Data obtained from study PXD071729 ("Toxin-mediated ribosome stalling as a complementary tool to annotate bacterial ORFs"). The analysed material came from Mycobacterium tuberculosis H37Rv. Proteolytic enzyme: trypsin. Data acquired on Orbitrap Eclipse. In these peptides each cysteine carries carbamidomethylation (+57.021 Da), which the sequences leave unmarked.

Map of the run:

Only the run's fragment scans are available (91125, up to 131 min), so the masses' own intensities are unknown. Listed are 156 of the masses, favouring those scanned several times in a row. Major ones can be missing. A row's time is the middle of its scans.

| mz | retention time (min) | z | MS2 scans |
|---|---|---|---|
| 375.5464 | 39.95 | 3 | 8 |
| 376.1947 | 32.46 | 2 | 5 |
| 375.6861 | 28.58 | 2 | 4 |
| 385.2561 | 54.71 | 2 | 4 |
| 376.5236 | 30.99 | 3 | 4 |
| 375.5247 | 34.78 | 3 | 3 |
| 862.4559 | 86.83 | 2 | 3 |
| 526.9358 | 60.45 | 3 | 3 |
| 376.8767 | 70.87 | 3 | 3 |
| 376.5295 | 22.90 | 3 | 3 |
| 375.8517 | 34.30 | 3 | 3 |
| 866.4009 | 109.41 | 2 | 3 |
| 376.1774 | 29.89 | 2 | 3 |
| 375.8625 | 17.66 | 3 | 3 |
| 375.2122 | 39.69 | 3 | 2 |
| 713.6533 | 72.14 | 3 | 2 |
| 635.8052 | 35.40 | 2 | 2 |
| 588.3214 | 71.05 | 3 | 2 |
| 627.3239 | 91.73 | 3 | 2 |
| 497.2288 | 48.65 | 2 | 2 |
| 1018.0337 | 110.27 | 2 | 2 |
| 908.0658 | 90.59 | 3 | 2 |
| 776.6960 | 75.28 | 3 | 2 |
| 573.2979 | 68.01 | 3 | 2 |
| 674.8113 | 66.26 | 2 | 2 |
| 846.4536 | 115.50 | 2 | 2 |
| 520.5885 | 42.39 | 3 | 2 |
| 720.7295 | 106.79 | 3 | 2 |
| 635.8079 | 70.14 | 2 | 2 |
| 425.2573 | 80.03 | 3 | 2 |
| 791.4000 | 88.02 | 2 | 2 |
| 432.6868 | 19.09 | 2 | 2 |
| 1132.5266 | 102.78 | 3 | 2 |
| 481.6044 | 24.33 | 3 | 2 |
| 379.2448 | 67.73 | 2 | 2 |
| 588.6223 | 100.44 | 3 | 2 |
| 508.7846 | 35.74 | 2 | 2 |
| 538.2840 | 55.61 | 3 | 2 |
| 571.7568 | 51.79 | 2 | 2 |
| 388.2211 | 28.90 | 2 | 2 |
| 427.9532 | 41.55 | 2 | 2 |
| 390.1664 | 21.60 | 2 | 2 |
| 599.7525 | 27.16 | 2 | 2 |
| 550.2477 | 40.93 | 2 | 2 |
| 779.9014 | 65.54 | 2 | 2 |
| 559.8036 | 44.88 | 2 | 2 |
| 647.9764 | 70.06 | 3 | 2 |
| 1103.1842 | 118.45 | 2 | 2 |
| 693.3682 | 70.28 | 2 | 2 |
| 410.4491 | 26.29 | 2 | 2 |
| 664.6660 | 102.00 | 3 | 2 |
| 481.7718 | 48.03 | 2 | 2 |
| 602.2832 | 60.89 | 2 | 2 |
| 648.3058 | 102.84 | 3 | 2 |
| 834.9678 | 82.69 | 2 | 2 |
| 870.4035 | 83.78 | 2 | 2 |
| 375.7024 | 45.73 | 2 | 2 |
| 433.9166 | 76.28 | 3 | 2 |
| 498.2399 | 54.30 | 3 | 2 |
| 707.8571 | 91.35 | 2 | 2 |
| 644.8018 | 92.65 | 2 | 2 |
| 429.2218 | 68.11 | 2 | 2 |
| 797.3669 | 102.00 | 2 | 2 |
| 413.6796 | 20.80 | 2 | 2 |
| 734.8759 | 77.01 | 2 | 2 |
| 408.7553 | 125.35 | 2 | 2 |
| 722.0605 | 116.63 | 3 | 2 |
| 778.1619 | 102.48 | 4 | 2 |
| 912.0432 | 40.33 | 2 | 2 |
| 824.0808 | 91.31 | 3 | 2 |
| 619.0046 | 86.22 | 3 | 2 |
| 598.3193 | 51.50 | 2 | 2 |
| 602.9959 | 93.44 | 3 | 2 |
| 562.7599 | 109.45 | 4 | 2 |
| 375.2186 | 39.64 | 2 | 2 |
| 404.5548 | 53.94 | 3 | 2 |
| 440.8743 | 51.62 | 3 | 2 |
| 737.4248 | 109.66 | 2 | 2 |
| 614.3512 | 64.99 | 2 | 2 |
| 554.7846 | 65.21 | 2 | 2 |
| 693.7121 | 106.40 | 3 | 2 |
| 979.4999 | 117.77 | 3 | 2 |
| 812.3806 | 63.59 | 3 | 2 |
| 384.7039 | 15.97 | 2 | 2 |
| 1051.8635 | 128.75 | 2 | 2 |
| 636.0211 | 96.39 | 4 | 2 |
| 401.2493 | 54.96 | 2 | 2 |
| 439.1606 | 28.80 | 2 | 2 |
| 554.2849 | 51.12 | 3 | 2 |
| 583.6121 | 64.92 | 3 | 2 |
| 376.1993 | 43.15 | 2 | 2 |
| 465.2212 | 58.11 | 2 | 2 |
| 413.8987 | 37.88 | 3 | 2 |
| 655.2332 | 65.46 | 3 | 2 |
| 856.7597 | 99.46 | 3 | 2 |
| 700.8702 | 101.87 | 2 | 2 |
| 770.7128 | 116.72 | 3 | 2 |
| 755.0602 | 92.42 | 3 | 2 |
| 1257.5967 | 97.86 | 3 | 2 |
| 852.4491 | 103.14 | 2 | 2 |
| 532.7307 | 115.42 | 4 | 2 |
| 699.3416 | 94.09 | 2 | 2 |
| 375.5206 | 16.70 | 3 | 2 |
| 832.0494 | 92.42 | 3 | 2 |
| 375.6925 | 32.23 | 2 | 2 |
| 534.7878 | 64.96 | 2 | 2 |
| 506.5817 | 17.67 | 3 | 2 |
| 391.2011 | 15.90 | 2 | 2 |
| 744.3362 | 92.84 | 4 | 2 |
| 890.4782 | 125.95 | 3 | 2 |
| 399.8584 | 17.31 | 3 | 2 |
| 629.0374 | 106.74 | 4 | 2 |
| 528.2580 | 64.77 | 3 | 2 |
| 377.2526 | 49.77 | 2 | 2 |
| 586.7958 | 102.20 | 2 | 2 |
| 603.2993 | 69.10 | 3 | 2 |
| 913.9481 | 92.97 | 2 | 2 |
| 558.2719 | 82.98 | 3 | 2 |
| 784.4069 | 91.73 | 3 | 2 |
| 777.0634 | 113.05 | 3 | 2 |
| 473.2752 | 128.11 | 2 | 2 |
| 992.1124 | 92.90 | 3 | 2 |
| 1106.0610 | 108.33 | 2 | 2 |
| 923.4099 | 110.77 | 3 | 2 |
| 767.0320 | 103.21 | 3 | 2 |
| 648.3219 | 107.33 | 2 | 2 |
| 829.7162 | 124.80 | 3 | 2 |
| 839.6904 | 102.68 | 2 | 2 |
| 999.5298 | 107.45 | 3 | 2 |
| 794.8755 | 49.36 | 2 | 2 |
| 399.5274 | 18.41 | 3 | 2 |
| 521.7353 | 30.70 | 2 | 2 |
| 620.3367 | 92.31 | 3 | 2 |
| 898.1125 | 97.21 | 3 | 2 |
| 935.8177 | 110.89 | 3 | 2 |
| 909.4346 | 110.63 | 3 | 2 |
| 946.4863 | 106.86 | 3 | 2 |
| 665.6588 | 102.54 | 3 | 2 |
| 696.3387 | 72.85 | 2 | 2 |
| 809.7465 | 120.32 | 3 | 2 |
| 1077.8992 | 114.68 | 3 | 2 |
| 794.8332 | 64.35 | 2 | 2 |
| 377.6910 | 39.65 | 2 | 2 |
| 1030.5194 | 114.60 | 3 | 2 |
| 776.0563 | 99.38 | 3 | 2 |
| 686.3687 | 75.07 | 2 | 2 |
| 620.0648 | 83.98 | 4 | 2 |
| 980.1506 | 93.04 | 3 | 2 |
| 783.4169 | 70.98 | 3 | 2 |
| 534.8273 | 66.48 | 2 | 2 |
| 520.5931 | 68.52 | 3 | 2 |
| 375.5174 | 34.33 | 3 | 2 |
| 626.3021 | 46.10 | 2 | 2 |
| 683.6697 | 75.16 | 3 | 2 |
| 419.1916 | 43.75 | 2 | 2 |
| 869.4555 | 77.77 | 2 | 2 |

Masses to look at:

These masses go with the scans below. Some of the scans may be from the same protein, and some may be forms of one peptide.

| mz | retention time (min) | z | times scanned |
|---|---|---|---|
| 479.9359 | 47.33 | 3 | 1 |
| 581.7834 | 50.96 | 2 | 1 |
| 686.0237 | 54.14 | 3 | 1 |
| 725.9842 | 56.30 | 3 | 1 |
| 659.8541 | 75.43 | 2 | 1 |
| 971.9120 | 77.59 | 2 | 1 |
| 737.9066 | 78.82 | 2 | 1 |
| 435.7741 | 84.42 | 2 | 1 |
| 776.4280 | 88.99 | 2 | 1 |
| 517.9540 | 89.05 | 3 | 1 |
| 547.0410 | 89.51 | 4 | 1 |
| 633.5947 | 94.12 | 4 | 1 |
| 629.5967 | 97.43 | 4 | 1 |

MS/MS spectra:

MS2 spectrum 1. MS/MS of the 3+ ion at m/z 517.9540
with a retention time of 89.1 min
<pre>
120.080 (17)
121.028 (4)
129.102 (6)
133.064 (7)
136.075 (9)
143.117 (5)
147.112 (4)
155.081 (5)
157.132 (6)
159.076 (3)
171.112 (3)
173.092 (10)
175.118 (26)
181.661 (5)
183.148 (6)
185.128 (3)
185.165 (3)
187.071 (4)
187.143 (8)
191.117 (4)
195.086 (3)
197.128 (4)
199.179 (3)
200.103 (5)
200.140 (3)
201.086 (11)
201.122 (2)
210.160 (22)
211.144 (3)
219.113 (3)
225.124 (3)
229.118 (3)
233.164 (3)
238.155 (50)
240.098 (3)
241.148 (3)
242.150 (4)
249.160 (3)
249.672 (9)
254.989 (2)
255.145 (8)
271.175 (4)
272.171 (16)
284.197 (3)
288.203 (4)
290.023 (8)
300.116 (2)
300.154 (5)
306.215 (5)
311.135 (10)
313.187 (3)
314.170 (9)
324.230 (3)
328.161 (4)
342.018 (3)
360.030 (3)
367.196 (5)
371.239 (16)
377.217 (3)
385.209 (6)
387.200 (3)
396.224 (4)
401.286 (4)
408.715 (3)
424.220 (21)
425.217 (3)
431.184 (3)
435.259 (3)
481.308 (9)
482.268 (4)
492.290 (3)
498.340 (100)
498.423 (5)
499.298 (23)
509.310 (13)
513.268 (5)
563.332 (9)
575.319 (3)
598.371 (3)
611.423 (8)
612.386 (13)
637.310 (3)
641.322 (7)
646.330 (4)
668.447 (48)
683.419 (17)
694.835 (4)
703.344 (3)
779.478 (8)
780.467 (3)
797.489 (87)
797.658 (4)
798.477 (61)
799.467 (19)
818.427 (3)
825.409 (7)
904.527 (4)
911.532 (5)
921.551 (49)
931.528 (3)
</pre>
What it could be:
1. AEIAQQLDALQVPR (firm)
Interpreted peaks: {"173.09": "a2", "175.12": "y1", "201.09": "b2", "255.15": "y2-NH3", "272.17": "y2", "314.17": "b3", "367.20": "b4-H2O", "371.24": "y3", "385.21": "b4", "482.27": "y4-NH3", "499.30": "y4", "513.27": "b5", "575.32": "y10-H2O(2+)", "612.39": "y5", "641.32": "b6", "683.42": "y6", "911.53": "y8"}

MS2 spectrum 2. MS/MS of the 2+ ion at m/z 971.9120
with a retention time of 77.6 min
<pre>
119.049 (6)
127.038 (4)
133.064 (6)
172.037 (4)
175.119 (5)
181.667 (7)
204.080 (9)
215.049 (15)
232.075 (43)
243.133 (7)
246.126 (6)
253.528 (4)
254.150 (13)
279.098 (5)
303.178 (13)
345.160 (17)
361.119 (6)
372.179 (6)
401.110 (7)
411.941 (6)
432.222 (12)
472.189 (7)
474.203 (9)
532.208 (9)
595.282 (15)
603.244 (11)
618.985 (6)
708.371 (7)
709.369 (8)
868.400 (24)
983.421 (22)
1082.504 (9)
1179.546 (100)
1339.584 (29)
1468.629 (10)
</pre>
What it could be:
1. ACIEECPVDCIYEGAR with an M+1 precursor (good)
Interpreted peaks: {"175.12": "y1", "204.08": "a2", "232.08": "b2", "243.13": "internal-IE", "303.18": "y3", "345.16": "b3", "372.18": "internal-IEE", "432.22": "y4", "472.19": "internal-CPVD", "474.20": "b4", "532.21": "internal-CIEE", "595.28": "y5", "603.24": "b5", "708.37": "y6", "709.37": "y6 iso1", "868.40": "y7", "983.42": "y8", "1082.50": "y9", "1179.55": "y10", "1339.58": "y11", "1468.63": "y12"}

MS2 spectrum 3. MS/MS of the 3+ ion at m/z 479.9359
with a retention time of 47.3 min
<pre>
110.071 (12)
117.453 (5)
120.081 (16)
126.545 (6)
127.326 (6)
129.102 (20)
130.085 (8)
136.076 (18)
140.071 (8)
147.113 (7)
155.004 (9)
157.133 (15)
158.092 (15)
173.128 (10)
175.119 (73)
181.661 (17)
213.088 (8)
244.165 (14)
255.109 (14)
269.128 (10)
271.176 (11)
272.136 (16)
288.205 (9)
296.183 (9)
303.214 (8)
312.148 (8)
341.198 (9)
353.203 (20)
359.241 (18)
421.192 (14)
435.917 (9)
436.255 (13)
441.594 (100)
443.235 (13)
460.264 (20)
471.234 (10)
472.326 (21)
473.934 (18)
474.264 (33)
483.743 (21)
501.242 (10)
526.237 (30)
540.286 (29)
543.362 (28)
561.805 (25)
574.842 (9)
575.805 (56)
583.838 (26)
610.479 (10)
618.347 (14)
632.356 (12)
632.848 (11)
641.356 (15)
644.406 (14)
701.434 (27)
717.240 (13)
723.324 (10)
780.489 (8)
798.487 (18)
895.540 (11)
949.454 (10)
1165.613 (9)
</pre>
What it could be:
1. DRDRPPGTAIALR (firm)
Interpreted peaks: {"158.09": "y1-NH3", "175.12": "y1", "255.11": "b2-NH3", "271.18": "y2-NH3", "272.14": "b2", "288.21": "y2", "312.15": "b5-NH3(2+)", "359.24": "y3", "441.59": "y12(3+)", "472.33": "y4", "473.93": "p-H2O(3+)", "474.26": "p-NH3(3+)", "483.74": "b9(2+)", "526.24": "b4-NH3", "540.29": "b10(2+)", "543.36": "y5", "575.81": "b11(2+)", "583.84": "y11(2+)", "644.41": "y6", "701.43": "y7", "798.49": "y8", "895.54": "y9", "949.45": "b9-NH3"}

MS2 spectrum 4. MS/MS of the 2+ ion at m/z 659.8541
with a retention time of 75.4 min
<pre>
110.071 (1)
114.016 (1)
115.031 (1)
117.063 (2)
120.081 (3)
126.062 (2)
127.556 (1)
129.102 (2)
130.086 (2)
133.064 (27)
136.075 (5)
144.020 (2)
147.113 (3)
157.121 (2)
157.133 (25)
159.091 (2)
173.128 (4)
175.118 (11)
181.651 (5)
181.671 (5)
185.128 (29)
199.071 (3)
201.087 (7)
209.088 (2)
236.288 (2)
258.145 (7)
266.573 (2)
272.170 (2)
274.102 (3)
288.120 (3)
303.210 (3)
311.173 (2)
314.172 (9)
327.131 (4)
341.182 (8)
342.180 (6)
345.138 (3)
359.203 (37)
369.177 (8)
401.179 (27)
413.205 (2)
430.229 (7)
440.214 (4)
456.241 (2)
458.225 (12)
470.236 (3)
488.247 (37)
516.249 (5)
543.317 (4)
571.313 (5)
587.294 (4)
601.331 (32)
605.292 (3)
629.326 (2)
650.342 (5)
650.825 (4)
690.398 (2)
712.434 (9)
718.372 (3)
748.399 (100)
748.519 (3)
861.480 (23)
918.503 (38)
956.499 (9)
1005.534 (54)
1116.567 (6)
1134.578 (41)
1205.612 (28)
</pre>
What it could be:
1. IAESGIFIEPSR (firm)
Interpreted peaks: {"120.08": "imm(F)", "157.13": "a2", "175.12": "y1", "185.13": "b2", "201.09": "internal-AE", "258.15": "internal-SGI", "274.10": "internal-ESG", "288.12": "internal-AES", "314.17": "b3", "342.18": "y3-NH3", "345.14": "internal-AESG", "359.20": "y3", "430.23": "a5", "440.21": "b5-H2O", "458.23": "b5", "470.24": "y4-H2O", "488.25": "y4", "543.32": "a6", "571.31": "b6", "601.33": "y5", "718.37": "b7", "748.40": "y6", "861.48": "y7", "918.50": "y8", "1005.53": "y9", "1116.57": "y10-H2O", "1134.58": "y10", "1205.61": "y11"}

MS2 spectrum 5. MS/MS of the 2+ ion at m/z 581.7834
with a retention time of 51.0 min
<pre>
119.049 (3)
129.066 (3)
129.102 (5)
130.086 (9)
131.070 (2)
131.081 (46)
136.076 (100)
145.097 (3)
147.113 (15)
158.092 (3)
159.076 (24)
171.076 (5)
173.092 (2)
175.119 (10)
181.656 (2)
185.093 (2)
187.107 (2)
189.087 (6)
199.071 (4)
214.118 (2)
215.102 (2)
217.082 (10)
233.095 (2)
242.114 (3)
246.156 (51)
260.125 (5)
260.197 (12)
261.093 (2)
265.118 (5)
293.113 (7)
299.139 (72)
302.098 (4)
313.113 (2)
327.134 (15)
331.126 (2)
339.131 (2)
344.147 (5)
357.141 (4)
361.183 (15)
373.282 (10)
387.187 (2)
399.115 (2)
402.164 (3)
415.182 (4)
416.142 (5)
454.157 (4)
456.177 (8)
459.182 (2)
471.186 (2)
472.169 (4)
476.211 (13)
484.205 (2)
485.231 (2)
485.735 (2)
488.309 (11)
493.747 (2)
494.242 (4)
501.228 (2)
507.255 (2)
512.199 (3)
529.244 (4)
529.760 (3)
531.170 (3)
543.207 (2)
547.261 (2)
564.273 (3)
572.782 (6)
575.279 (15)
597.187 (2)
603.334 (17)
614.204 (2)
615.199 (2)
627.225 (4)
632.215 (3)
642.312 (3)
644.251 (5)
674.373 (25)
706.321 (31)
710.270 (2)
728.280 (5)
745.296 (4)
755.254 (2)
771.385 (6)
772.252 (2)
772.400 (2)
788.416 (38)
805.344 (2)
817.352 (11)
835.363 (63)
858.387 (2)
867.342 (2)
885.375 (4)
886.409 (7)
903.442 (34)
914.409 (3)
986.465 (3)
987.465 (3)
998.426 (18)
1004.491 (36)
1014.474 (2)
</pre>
What it could be:
1. SATDNADDLIK (firm)
Interpreted peaks: {"129.10": "y1-H2O", "130.09": "y1-NH3", "131.08": "a2", "147.11": "y1", "159.08": "b2", "242.11": "b3-H2O", "260.13": "b3", "260.20": "y2", "302.10": "internal-ADD", "313.11": "internal-TDN-H2O", "331.13": "internal-TDN", "344.15": "internal-DDL", "357.14": "b4-H2O", "373.28": "y3", "402.16": "internal-ATDN", "415.18": "internal-ADDL", "416.14": "internal-DNAD", "471.19": "b5-H2O", "472.17": "b5-NH3", "488.31": "y4", "493.75": "y9-H2O(2+)", "529.76": "y10-NH3(2+)", "543.21": "b6-NH3", "572.78": "p-H2O(2+)", "603.33": "y5", "674.37": "y6", "771.39": "y7-NH3", "788.42": "y7", "886.41": "y8-NH3", "903.44": "y8", "987.47": "y9-NH3", "1004.49": "y9"}
Probable second peptide in the scan: YYEMVDDAR/2 at m/z 581.25, with y1 175.12, y2 246.16, b2 327.13, y3 361.18, b3 456.18, y4 476.21, y5 575.28, y6 706.32, y7 835.36, y8 998.43

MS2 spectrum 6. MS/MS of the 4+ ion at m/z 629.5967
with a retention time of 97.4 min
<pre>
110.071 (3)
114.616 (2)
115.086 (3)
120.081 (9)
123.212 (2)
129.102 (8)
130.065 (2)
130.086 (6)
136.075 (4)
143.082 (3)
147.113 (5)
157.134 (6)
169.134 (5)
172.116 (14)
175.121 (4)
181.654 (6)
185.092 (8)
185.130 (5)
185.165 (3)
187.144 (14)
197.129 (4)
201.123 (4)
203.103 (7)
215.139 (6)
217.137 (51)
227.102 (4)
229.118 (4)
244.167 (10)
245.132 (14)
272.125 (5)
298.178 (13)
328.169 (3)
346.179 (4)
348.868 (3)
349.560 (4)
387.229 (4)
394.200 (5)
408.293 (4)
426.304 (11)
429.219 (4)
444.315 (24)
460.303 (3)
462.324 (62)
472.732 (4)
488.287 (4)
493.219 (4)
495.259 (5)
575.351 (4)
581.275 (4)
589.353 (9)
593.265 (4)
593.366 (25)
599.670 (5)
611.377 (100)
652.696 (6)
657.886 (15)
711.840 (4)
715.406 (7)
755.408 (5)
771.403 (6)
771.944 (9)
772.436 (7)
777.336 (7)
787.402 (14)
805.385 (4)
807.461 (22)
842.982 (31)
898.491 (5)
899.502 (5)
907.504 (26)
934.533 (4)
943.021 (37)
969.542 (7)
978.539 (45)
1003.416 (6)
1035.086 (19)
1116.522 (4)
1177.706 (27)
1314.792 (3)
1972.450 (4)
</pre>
What it could be:
1. MLTTLAAEAALDHPLLVERPEPK (firm)
Interpreted peaks: {"110.07": "imm(H)", "115.09": "internal-AA-CO", "129.10": "y1-H2O", "130.09": "y1-NH3", "143.08": "internal-AA", "147.11": "y1", "157.13": "internal-LA-CO", "185.09": "internal-TT-H2O", "185.13": "internal-LA", "187.14": "internal-LT-CO", "197.13": "internal-LT-H2O", "201.12": "internal-LD-CO", "203.10": "internal-TT", "215.14": "internal-LT", "217.14": "a2", "227.10": "internal-PE", "229.12": "internal-LD", "244.17": "y2", "245.13": "b2", "272.13": "internal-AAE", "328.17": "b3-H2O", "346.18": "b3", "387.23": "internal-TTLA", "429.22": "b4-H2O", "589.35": "y10(2+)", "652.70": "y18(3+)", "657.89": "y11(2+)", "715.41": "y12(2+)", "755.41": "y6", "771.94": "y13(2+)", "807.46": "y14(2+)", "842.98": "y15(2+)", "898.49": "y16-H2O(2+)", "907.50": "y16(2+)", "943.02": "y17(2+)", "969.54": "y18-H2O(2+)", "978.54": "y18(2+)", "1035.09": "y19(2+)", "1177.71": "y10"}

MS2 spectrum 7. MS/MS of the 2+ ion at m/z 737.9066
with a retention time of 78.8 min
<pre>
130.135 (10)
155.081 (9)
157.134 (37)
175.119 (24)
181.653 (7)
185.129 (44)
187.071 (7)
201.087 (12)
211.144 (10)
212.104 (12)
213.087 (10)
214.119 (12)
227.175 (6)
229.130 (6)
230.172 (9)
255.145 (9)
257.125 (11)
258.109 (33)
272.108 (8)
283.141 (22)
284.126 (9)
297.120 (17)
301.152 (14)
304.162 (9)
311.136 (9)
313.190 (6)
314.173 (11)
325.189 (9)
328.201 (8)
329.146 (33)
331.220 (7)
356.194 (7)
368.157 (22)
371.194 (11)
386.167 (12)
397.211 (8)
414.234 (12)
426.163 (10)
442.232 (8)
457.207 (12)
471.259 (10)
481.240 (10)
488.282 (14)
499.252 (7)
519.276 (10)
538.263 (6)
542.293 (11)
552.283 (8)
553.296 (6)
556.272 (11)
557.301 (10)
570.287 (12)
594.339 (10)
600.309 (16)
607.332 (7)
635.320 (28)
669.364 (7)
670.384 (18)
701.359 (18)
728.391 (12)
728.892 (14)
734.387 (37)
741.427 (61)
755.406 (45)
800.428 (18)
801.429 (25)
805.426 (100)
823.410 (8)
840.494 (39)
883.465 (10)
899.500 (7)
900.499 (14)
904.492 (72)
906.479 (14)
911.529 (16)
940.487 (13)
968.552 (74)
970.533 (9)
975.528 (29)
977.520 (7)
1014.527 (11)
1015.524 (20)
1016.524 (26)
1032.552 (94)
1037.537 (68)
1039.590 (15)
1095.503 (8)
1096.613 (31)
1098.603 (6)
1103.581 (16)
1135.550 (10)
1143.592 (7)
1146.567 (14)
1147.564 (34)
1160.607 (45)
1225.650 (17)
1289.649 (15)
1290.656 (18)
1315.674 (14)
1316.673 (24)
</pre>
Against scan 4, this peptide measures about 156.11 Da heavier. Shared peaks include that scan's b2, b3 and y1. Shifted by that mass: scan 4's y6 to 904.49 (y7 here), y10 to 1290.66 (y11 here).
What it could be:
1. IAESGIFIEPSRR (good)
Interpreted peaks: {"157.13": "a2", "175.12": "y1", "185.13": "b2", "314.17": "b3", "331.22": "y2", "553.30": "b6-H2O", "728.89": "p-H2O(2+)", "904.49": "y7", "1290.66": "y11"}
Probable second peptide in the scan: IAEGAGAVAVM[Oxidation]ALER/2 at m/z 737.39, with y2 304.16, b4 371.19, b5 442.23, y4 488.28, b6 499.25, b7 570.29, y5 635.32, y6 734.39, y7 805.43, y9 975.53, y10 1032.55, y11 1103.58, y12 1160.61, y13 1289.65

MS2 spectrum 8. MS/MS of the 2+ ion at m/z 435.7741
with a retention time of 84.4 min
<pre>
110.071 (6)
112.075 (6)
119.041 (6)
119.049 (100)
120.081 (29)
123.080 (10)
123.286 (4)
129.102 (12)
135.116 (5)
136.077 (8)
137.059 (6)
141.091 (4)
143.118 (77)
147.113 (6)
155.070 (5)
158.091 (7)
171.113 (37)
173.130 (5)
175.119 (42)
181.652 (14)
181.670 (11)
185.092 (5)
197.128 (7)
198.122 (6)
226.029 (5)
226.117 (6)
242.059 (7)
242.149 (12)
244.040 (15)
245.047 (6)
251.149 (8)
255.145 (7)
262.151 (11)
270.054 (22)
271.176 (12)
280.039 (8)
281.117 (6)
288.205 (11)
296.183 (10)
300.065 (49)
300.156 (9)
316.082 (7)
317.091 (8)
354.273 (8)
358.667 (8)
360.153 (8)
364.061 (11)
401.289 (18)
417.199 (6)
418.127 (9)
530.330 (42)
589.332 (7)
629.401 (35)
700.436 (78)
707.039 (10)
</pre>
What it could be:
1. GLAVELLR (firm)
Interpreted peaks: {"143.12": "a2", "158.09": "y1-NH3", "171.11": "b2", "175.12": "y1", "242.15": "b3", "271.18": "y2-NH3", "288.21": "y2", "300.16": "internal-AVE", "401.29": "y3", "530.33": "y4", "629.40": "y5", "700.44": "y6"}

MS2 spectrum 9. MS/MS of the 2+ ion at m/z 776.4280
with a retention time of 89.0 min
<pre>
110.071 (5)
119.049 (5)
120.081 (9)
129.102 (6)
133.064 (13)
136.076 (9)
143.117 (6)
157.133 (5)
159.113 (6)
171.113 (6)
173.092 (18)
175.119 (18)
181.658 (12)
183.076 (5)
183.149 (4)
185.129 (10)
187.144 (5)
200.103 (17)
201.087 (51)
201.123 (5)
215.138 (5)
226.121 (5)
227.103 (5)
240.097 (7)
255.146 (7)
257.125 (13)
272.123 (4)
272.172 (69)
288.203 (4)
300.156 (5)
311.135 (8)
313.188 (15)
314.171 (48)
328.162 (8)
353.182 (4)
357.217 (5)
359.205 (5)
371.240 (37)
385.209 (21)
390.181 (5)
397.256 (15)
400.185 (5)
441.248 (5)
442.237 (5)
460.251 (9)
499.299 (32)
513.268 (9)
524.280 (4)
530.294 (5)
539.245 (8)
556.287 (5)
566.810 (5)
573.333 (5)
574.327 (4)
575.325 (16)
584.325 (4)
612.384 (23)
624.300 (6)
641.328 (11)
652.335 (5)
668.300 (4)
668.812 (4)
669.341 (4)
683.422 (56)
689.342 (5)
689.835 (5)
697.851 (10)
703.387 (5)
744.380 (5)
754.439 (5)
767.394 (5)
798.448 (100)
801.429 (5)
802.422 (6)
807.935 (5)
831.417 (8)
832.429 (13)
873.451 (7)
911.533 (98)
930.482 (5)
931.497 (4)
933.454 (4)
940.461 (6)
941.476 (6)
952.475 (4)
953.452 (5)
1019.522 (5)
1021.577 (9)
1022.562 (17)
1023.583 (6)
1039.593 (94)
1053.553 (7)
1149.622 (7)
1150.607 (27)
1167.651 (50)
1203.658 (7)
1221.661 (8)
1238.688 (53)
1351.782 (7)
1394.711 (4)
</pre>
Same neutral mass as scan 1, in a different charge state and at about the same time. Recurring here: that scan's b6, y1, y2, y3, y4, y5, y6 and y8.
What it could be:
1. AEIAQQLDALQVPR (firm)
Interpreted peaks: {"157.13": "internal-IA-CO", "173.09": "a2", "175.12": "y1", "183.08": "b2-H2O", "185.13": "internal-IA", "200.10": "internal-AQ", "201.09": "b2", "255.15": "y2-NH3", "257.13": "internal-QQ", "272.17": "y2", "300.16": "internal-LDA", "313.19": "internal-IAQ", "314.17": "b3", "328.16": "internal-AQQ", "357.22": "a4", "371.24": "y3", "385.21": "b4", "441.25": "internal-IAQQ", "499.30": "y4", "513.27": "b5", "575.33": "y10-H2O(2+)", "584.33": "y10(2+)", "612.38": "y5", "624.30": "b6-NH3", "641.33": "b6", "683.42": "y6", "798.45": "y7", "911.53": "y8", "1021.58": "y9-H2O", "1022.56": "y9-NH3", "1039.59": "y9", "1053.55": "b10", "1167.65": "y10", "1221.66": "y11-NH3", "1238.69": "y11", "1351.78": "y12"}
Probable second peptide in the scan: VATDWHQLVGAQSVEEITPSR/3 at m/z 775.06, with b2 171.11, y3 359.21, y4 460.25, y5 573.33, y7 831.42

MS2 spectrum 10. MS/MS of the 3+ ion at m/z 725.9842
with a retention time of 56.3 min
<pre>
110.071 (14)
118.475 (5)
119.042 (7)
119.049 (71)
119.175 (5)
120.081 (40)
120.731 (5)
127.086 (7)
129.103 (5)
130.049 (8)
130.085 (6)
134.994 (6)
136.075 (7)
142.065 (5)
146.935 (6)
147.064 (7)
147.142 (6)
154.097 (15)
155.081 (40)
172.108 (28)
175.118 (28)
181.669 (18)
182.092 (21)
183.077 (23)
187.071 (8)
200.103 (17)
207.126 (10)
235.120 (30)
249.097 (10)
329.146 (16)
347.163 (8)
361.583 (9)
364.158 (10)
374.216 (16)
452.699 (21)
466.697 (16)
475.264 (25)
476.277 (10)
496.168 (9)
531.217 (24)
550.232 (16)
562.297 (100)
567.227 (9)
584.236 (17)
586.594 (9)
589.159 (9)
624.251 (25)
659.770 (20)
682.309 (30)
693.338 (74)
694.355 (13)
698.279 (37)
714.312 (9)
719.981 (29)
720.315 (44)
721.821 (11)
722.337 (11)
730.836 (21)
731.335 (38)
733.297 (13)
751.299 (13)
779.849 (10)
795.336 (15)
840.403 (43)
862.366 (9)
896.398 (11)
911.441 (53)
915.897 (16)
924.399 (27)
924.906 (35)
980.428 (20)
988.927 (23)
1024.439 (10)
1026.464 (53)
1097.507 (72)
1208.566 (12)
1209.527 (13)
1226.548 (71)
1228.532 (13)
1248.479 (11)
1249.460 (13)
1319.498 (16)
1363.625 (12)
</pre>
What it could be:
1. QAEGTDNPHEADAFMSTAQR (firm)
Interpreted peaks: {"110.07": "imm(H)", "120.08": "imm(F)", "172.11": "a2", "175.12": "y1", "182.09": "b2-H2O", "183.08": "b2-NH3", "187.07": "internal-EG", "200.10": "b2", "207.13": "internal-PH-CO", "235.12": "internal-PH", "329.15": "b3", "374.22": "y3", "466.70": "b9-H2O(2+)", "475.26": "y4", "531.22": "b10-H2O(2+)", "562.30": "y5", "567.23": "b11-NH3(2+)", "584.24": "b6-H2O", "624.25": "b12-H2O(2+)", "659.77": "b13-H2O(2+)", "682.31": "y12(2+)", "693.34": "y6", "698.28": "b7-H2O", "719.98": "p-H2O(3+)", "720.32": "p-NH3(3+)", "721.82": "y13-H2O(2+)", "730.84": "y13(2+)", "733.30": "b14-H2O(2+)", "795.34": "b8-H2O", "840.40": "y7", "911.44": "y8", "915.90": "y17-NH3(2+)", "924.40": "y17(2+)", "924.91": "y17(2+) iso1", "988.93": "y18(2+)", "1024.44": "y19(2+)", "1026.46": "y9", "1097.51": "y10", "1209.53": "y11-NH3", "1226.55": "y11", "1248.48": "b12-NH3", "1319.50": "b13-NH3", "1363.63": "y12"}

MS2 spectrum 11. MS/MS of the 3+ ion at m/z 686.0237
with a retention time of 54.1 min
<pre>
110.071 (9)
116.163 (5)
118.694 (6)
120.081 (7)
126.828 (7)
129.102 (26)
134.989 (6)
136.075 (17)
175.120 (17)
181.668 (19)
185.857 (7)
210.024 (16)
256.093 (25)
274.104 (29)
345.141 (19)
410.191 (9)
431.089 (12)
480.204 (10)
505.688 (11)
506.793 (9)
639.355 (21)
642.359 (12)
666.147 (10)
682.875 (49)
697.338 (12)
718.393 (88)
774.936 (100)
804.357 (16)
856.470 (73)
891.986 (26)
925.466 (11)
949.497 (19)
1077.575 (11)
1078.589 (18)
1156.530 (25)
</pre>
What it could be:
1. ASDAYLASGAHRPTPTITAR (good)
Interpreted peaks: {"110.07": "imm(H)", "136.08": "imm(Y)", "175.12": "y1", "256.09": "b3-H2O", "274.10": "b3", "345.14": "b4", "639.36": "y12(2+)", "682.88": "y13(2+)", "718.39": "y14(2+)", "774.94": "y15(2+)", "856.47": "y16(2+)", "891.99": "y17(2+)", "949.50": "y18(2+)"}

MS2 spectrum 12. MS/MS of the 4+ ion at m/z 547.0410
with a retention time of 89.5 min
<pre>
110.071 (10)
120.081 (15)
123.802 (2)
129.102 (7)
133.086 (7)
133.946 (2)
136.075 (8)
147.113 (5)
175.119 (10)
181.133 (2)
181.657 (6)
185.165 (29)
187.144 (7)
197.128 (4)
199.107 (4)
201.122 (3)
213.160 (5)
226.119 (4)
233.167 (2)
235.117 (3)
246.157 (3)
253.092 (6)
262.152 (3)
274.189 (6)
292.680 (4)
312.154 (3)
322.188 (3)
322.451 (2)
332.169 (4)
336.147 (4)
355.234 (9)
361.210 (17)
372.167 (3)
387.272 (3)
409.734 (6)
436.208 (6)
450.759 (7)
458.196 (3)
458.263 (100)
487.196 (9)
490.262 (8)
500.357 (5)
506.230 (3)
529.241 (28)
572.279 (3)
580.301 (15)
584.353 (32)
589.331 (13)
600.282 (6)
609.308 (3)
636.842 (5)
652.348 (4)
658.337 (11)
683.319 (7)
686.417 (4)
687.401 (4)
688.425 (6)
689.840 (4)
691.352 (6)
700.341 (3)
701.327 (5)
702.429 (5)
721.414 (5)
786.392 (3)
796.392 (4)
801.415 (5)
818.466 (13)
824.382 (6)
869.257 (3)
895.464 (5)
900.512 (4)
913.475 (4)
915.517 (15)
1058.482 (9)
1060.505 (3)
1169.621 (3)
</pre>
What it could be:
1. LVSFHDLTIEDPPHPQLAR (firm)
Interpreted peaks: {"110.07": "imm(H)", "120.08": "imm(F)", "175.12": "y1", "185.17": "a2", "213.16": "b2", "226.12": "internal-PQ", "246.16": "y2", "253.09": "internal-HD", "292.68": "y5(2+)", "361.21": "y6(2+)", "372.17": "internal-SFH", "409.73": "y7(2+)", "458.26": "y8(2+)", "487.20": "internal-SFHD", "580.30": "y10(2+)", "584.35": "y5", "636.84": "y11(2+)", "658.34": "y17(3+)", "691.35": "y18(3+)", "721.41": "y6", "801.42": "b14(2+)", "818.47": "y7", "895.46": "b8-H2O", "913.48": "b8", "915.52": "y8"}

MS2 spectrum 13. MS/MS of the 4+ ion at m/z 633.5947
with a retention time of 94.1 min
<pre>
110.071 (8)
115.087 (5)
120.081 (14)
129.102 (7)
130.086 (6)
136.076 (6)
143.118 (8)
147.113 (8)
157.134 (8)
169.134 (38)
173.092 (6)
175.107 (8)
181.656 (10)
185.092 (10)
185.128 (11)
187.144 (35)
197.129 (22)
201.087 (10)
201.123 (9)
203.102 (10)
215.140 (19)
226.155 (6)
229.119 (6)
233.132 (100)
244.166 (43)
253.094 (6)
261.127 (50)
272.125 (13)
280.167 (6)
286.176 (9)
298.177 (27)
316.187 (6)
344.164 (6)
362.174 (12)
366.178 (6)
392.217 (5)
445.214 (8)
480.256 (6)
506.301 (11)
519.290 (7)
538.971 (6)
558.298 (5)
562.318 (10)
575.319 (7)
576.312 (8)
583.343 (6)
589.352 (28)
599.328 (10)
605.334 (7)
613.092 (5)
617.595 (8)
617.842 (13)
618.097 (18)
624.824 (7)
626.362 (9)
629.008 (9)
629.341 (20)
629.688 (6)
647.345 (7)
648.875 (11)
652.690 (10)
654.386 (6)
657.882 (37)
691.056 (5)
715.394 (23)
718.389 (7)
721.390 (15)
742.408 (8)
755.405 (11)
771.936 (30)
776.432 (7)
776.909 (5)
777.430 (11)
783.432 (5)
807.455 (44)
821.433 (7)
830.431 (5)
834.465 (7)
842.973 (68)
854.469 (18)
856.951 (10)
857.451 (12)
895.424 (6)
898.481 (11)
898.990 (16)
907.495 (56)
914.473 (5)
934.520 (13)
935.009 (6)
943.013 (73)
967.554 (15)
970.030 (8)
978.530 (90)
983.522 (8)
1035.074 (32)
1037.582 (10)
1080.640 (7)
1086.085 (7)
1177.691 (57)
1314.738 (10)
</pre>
Against scan 6, this peptide measures about 15.99 Da heavier. Recurring here: scan 6's y13(2+), y14(2+), y15(2+), y16(2+), y17(2+), y18(2+), y18(3+) and y19(2+). Moved by the same mass: that scan's b2 to 261.13, b3 to 362.17.
What it could be:
1. M[Oxidation]LTTLAAEAALDHPLLVERPEPK (firm)
Interpreted peaks: {"110.07": "imm(H)", "129.10": "y1-H2O", "130.09": "y1-NH3", "147.11": "y1", "157.13": "internal-LA-CO", "173.09": "internal-AE-CO", "175.11": "internal-TT-CO", "185.09": "internal-TT-H2O", "185.13": "internal-LA", "187.14": "internal-LT-CO", "197.13": "b2-CH4SO", "201.09": "internal-AE", "201.12": "internal-LD-CO", "203.10": "internal-TT", "215.14": "internal-LT", "226.16": "y2-H2O", "229.12": "internal-LD", "233.13": "a2", "244.17": "y2", "253.09": "internal-DH", "261.13": "b2", "272.13": "internal-AAE", "286.18": "internal-TLA", "298.18": "b3-CH4SO", "316.19": "internal-LTT", "344.16": "b3-H2O", "362.17": "b3", "366.18": "internal-LDH", "445.21": "b4-H2O", "480.26": "internal-RPEP", "558.30": "b5-H2O", "562.32": "y15(3+)", "576.31": "b5", "583.34": "b6-CH4SO", "589.35": "y10(2+)", "605.33": "y16(3+)", "617.60": "p-CH4SO(4+)", "617.84": "p-CH4SO(4+) iso1", "618.10": "p-CH4SO(4+) iso2", "626.36": "y5", "629.01": "y17(3+)", "629.34": "p-NH3(4+)", "647.35": "b6", "648.88": "y11-H2O(2+)", "652.69": "y18(3+)", "654.39": "b7-CH4SO", "657.88": "y11(2+)", "715.39": "y12(2+)", "755.41": "y6", "771.94": "y13(2+)", "807.46": "y14(2+)", "834.47": "y15-NH3(2+)", "842.97": "y15(2+)", "854.47": "y7", "907.50": "y16(2+)", "943.01": "y17(2+)", "967.55": "y8", "978.53": "y18(2+)", "1035.07": "y19(2+)", "1080.64": "y9", "1177.69": "y10"}

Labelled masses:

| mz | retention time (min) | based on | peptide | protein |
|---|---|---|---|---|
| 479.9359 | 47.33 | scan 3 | DRDRPPGTAIALR | Uncharacterized protein (O07428) |
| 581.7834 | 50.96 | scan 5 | SATDNADDLIK | atpG |
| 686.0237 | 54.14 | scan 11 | ASDAYLASGAHRPTPTITAR | Uncharacterized protein (O07428) |
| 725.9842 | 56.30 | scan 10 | QAEGTDNPHEADAFMSTAQR | Uncharacterized protein (O07428) |
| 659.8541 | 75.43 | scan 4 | IAESGIFIEPSR | Rv0805 |
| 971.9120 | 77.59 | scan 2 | ACIEECPVDCIYEGAR with an M+1 precursor | fdxC |
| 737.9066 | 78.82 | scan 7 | IAESGIFIEPSRR | Rv0805 |
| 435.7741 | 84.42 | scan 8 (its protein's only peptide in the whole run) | GLAVELLR | nusA (rests on one peptide) |
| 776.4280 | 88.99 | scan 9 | AEIAQQLDALQVPR | bagA |
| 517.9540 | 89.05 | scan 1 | AEIAQQLDALQVPR | bagA |
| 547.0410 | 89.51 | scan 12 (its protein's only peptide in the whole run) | LVSFHDLTIEDPPHPQLAR | Fe2OG dioxygenase domain-containing protein (L7N6A4) (rests on one peptide) |
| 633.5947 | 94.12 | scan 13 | M[Oxidation]LTTLAAEAALDHPLLVERPEPK | atpG |
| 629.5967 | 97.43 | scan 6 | MLTTLAAEAALDHPLLVERPEPK | atpG |

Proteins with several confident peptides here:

- Scans 3, 10 and 11: 3 peptides of Uncharacterized protein (Rv0184, O07428). These scans cover residues 16-35, 128-147 and 176-188 of its 249 residues.
- Scans 4 and 7: 2 peptides of cAMP/cGMP dual specificity phosphodiesterase Rv0805 (Rv0805, P9WP65). These scans cover residues 285-297 of its 318 residues.
- Scans 5, 6 and 13: 2 peptides of ATP synthase gamma chain (atpG, P9WPU9). These scans cover residues 53-75 and 263-273 of its 305 residues.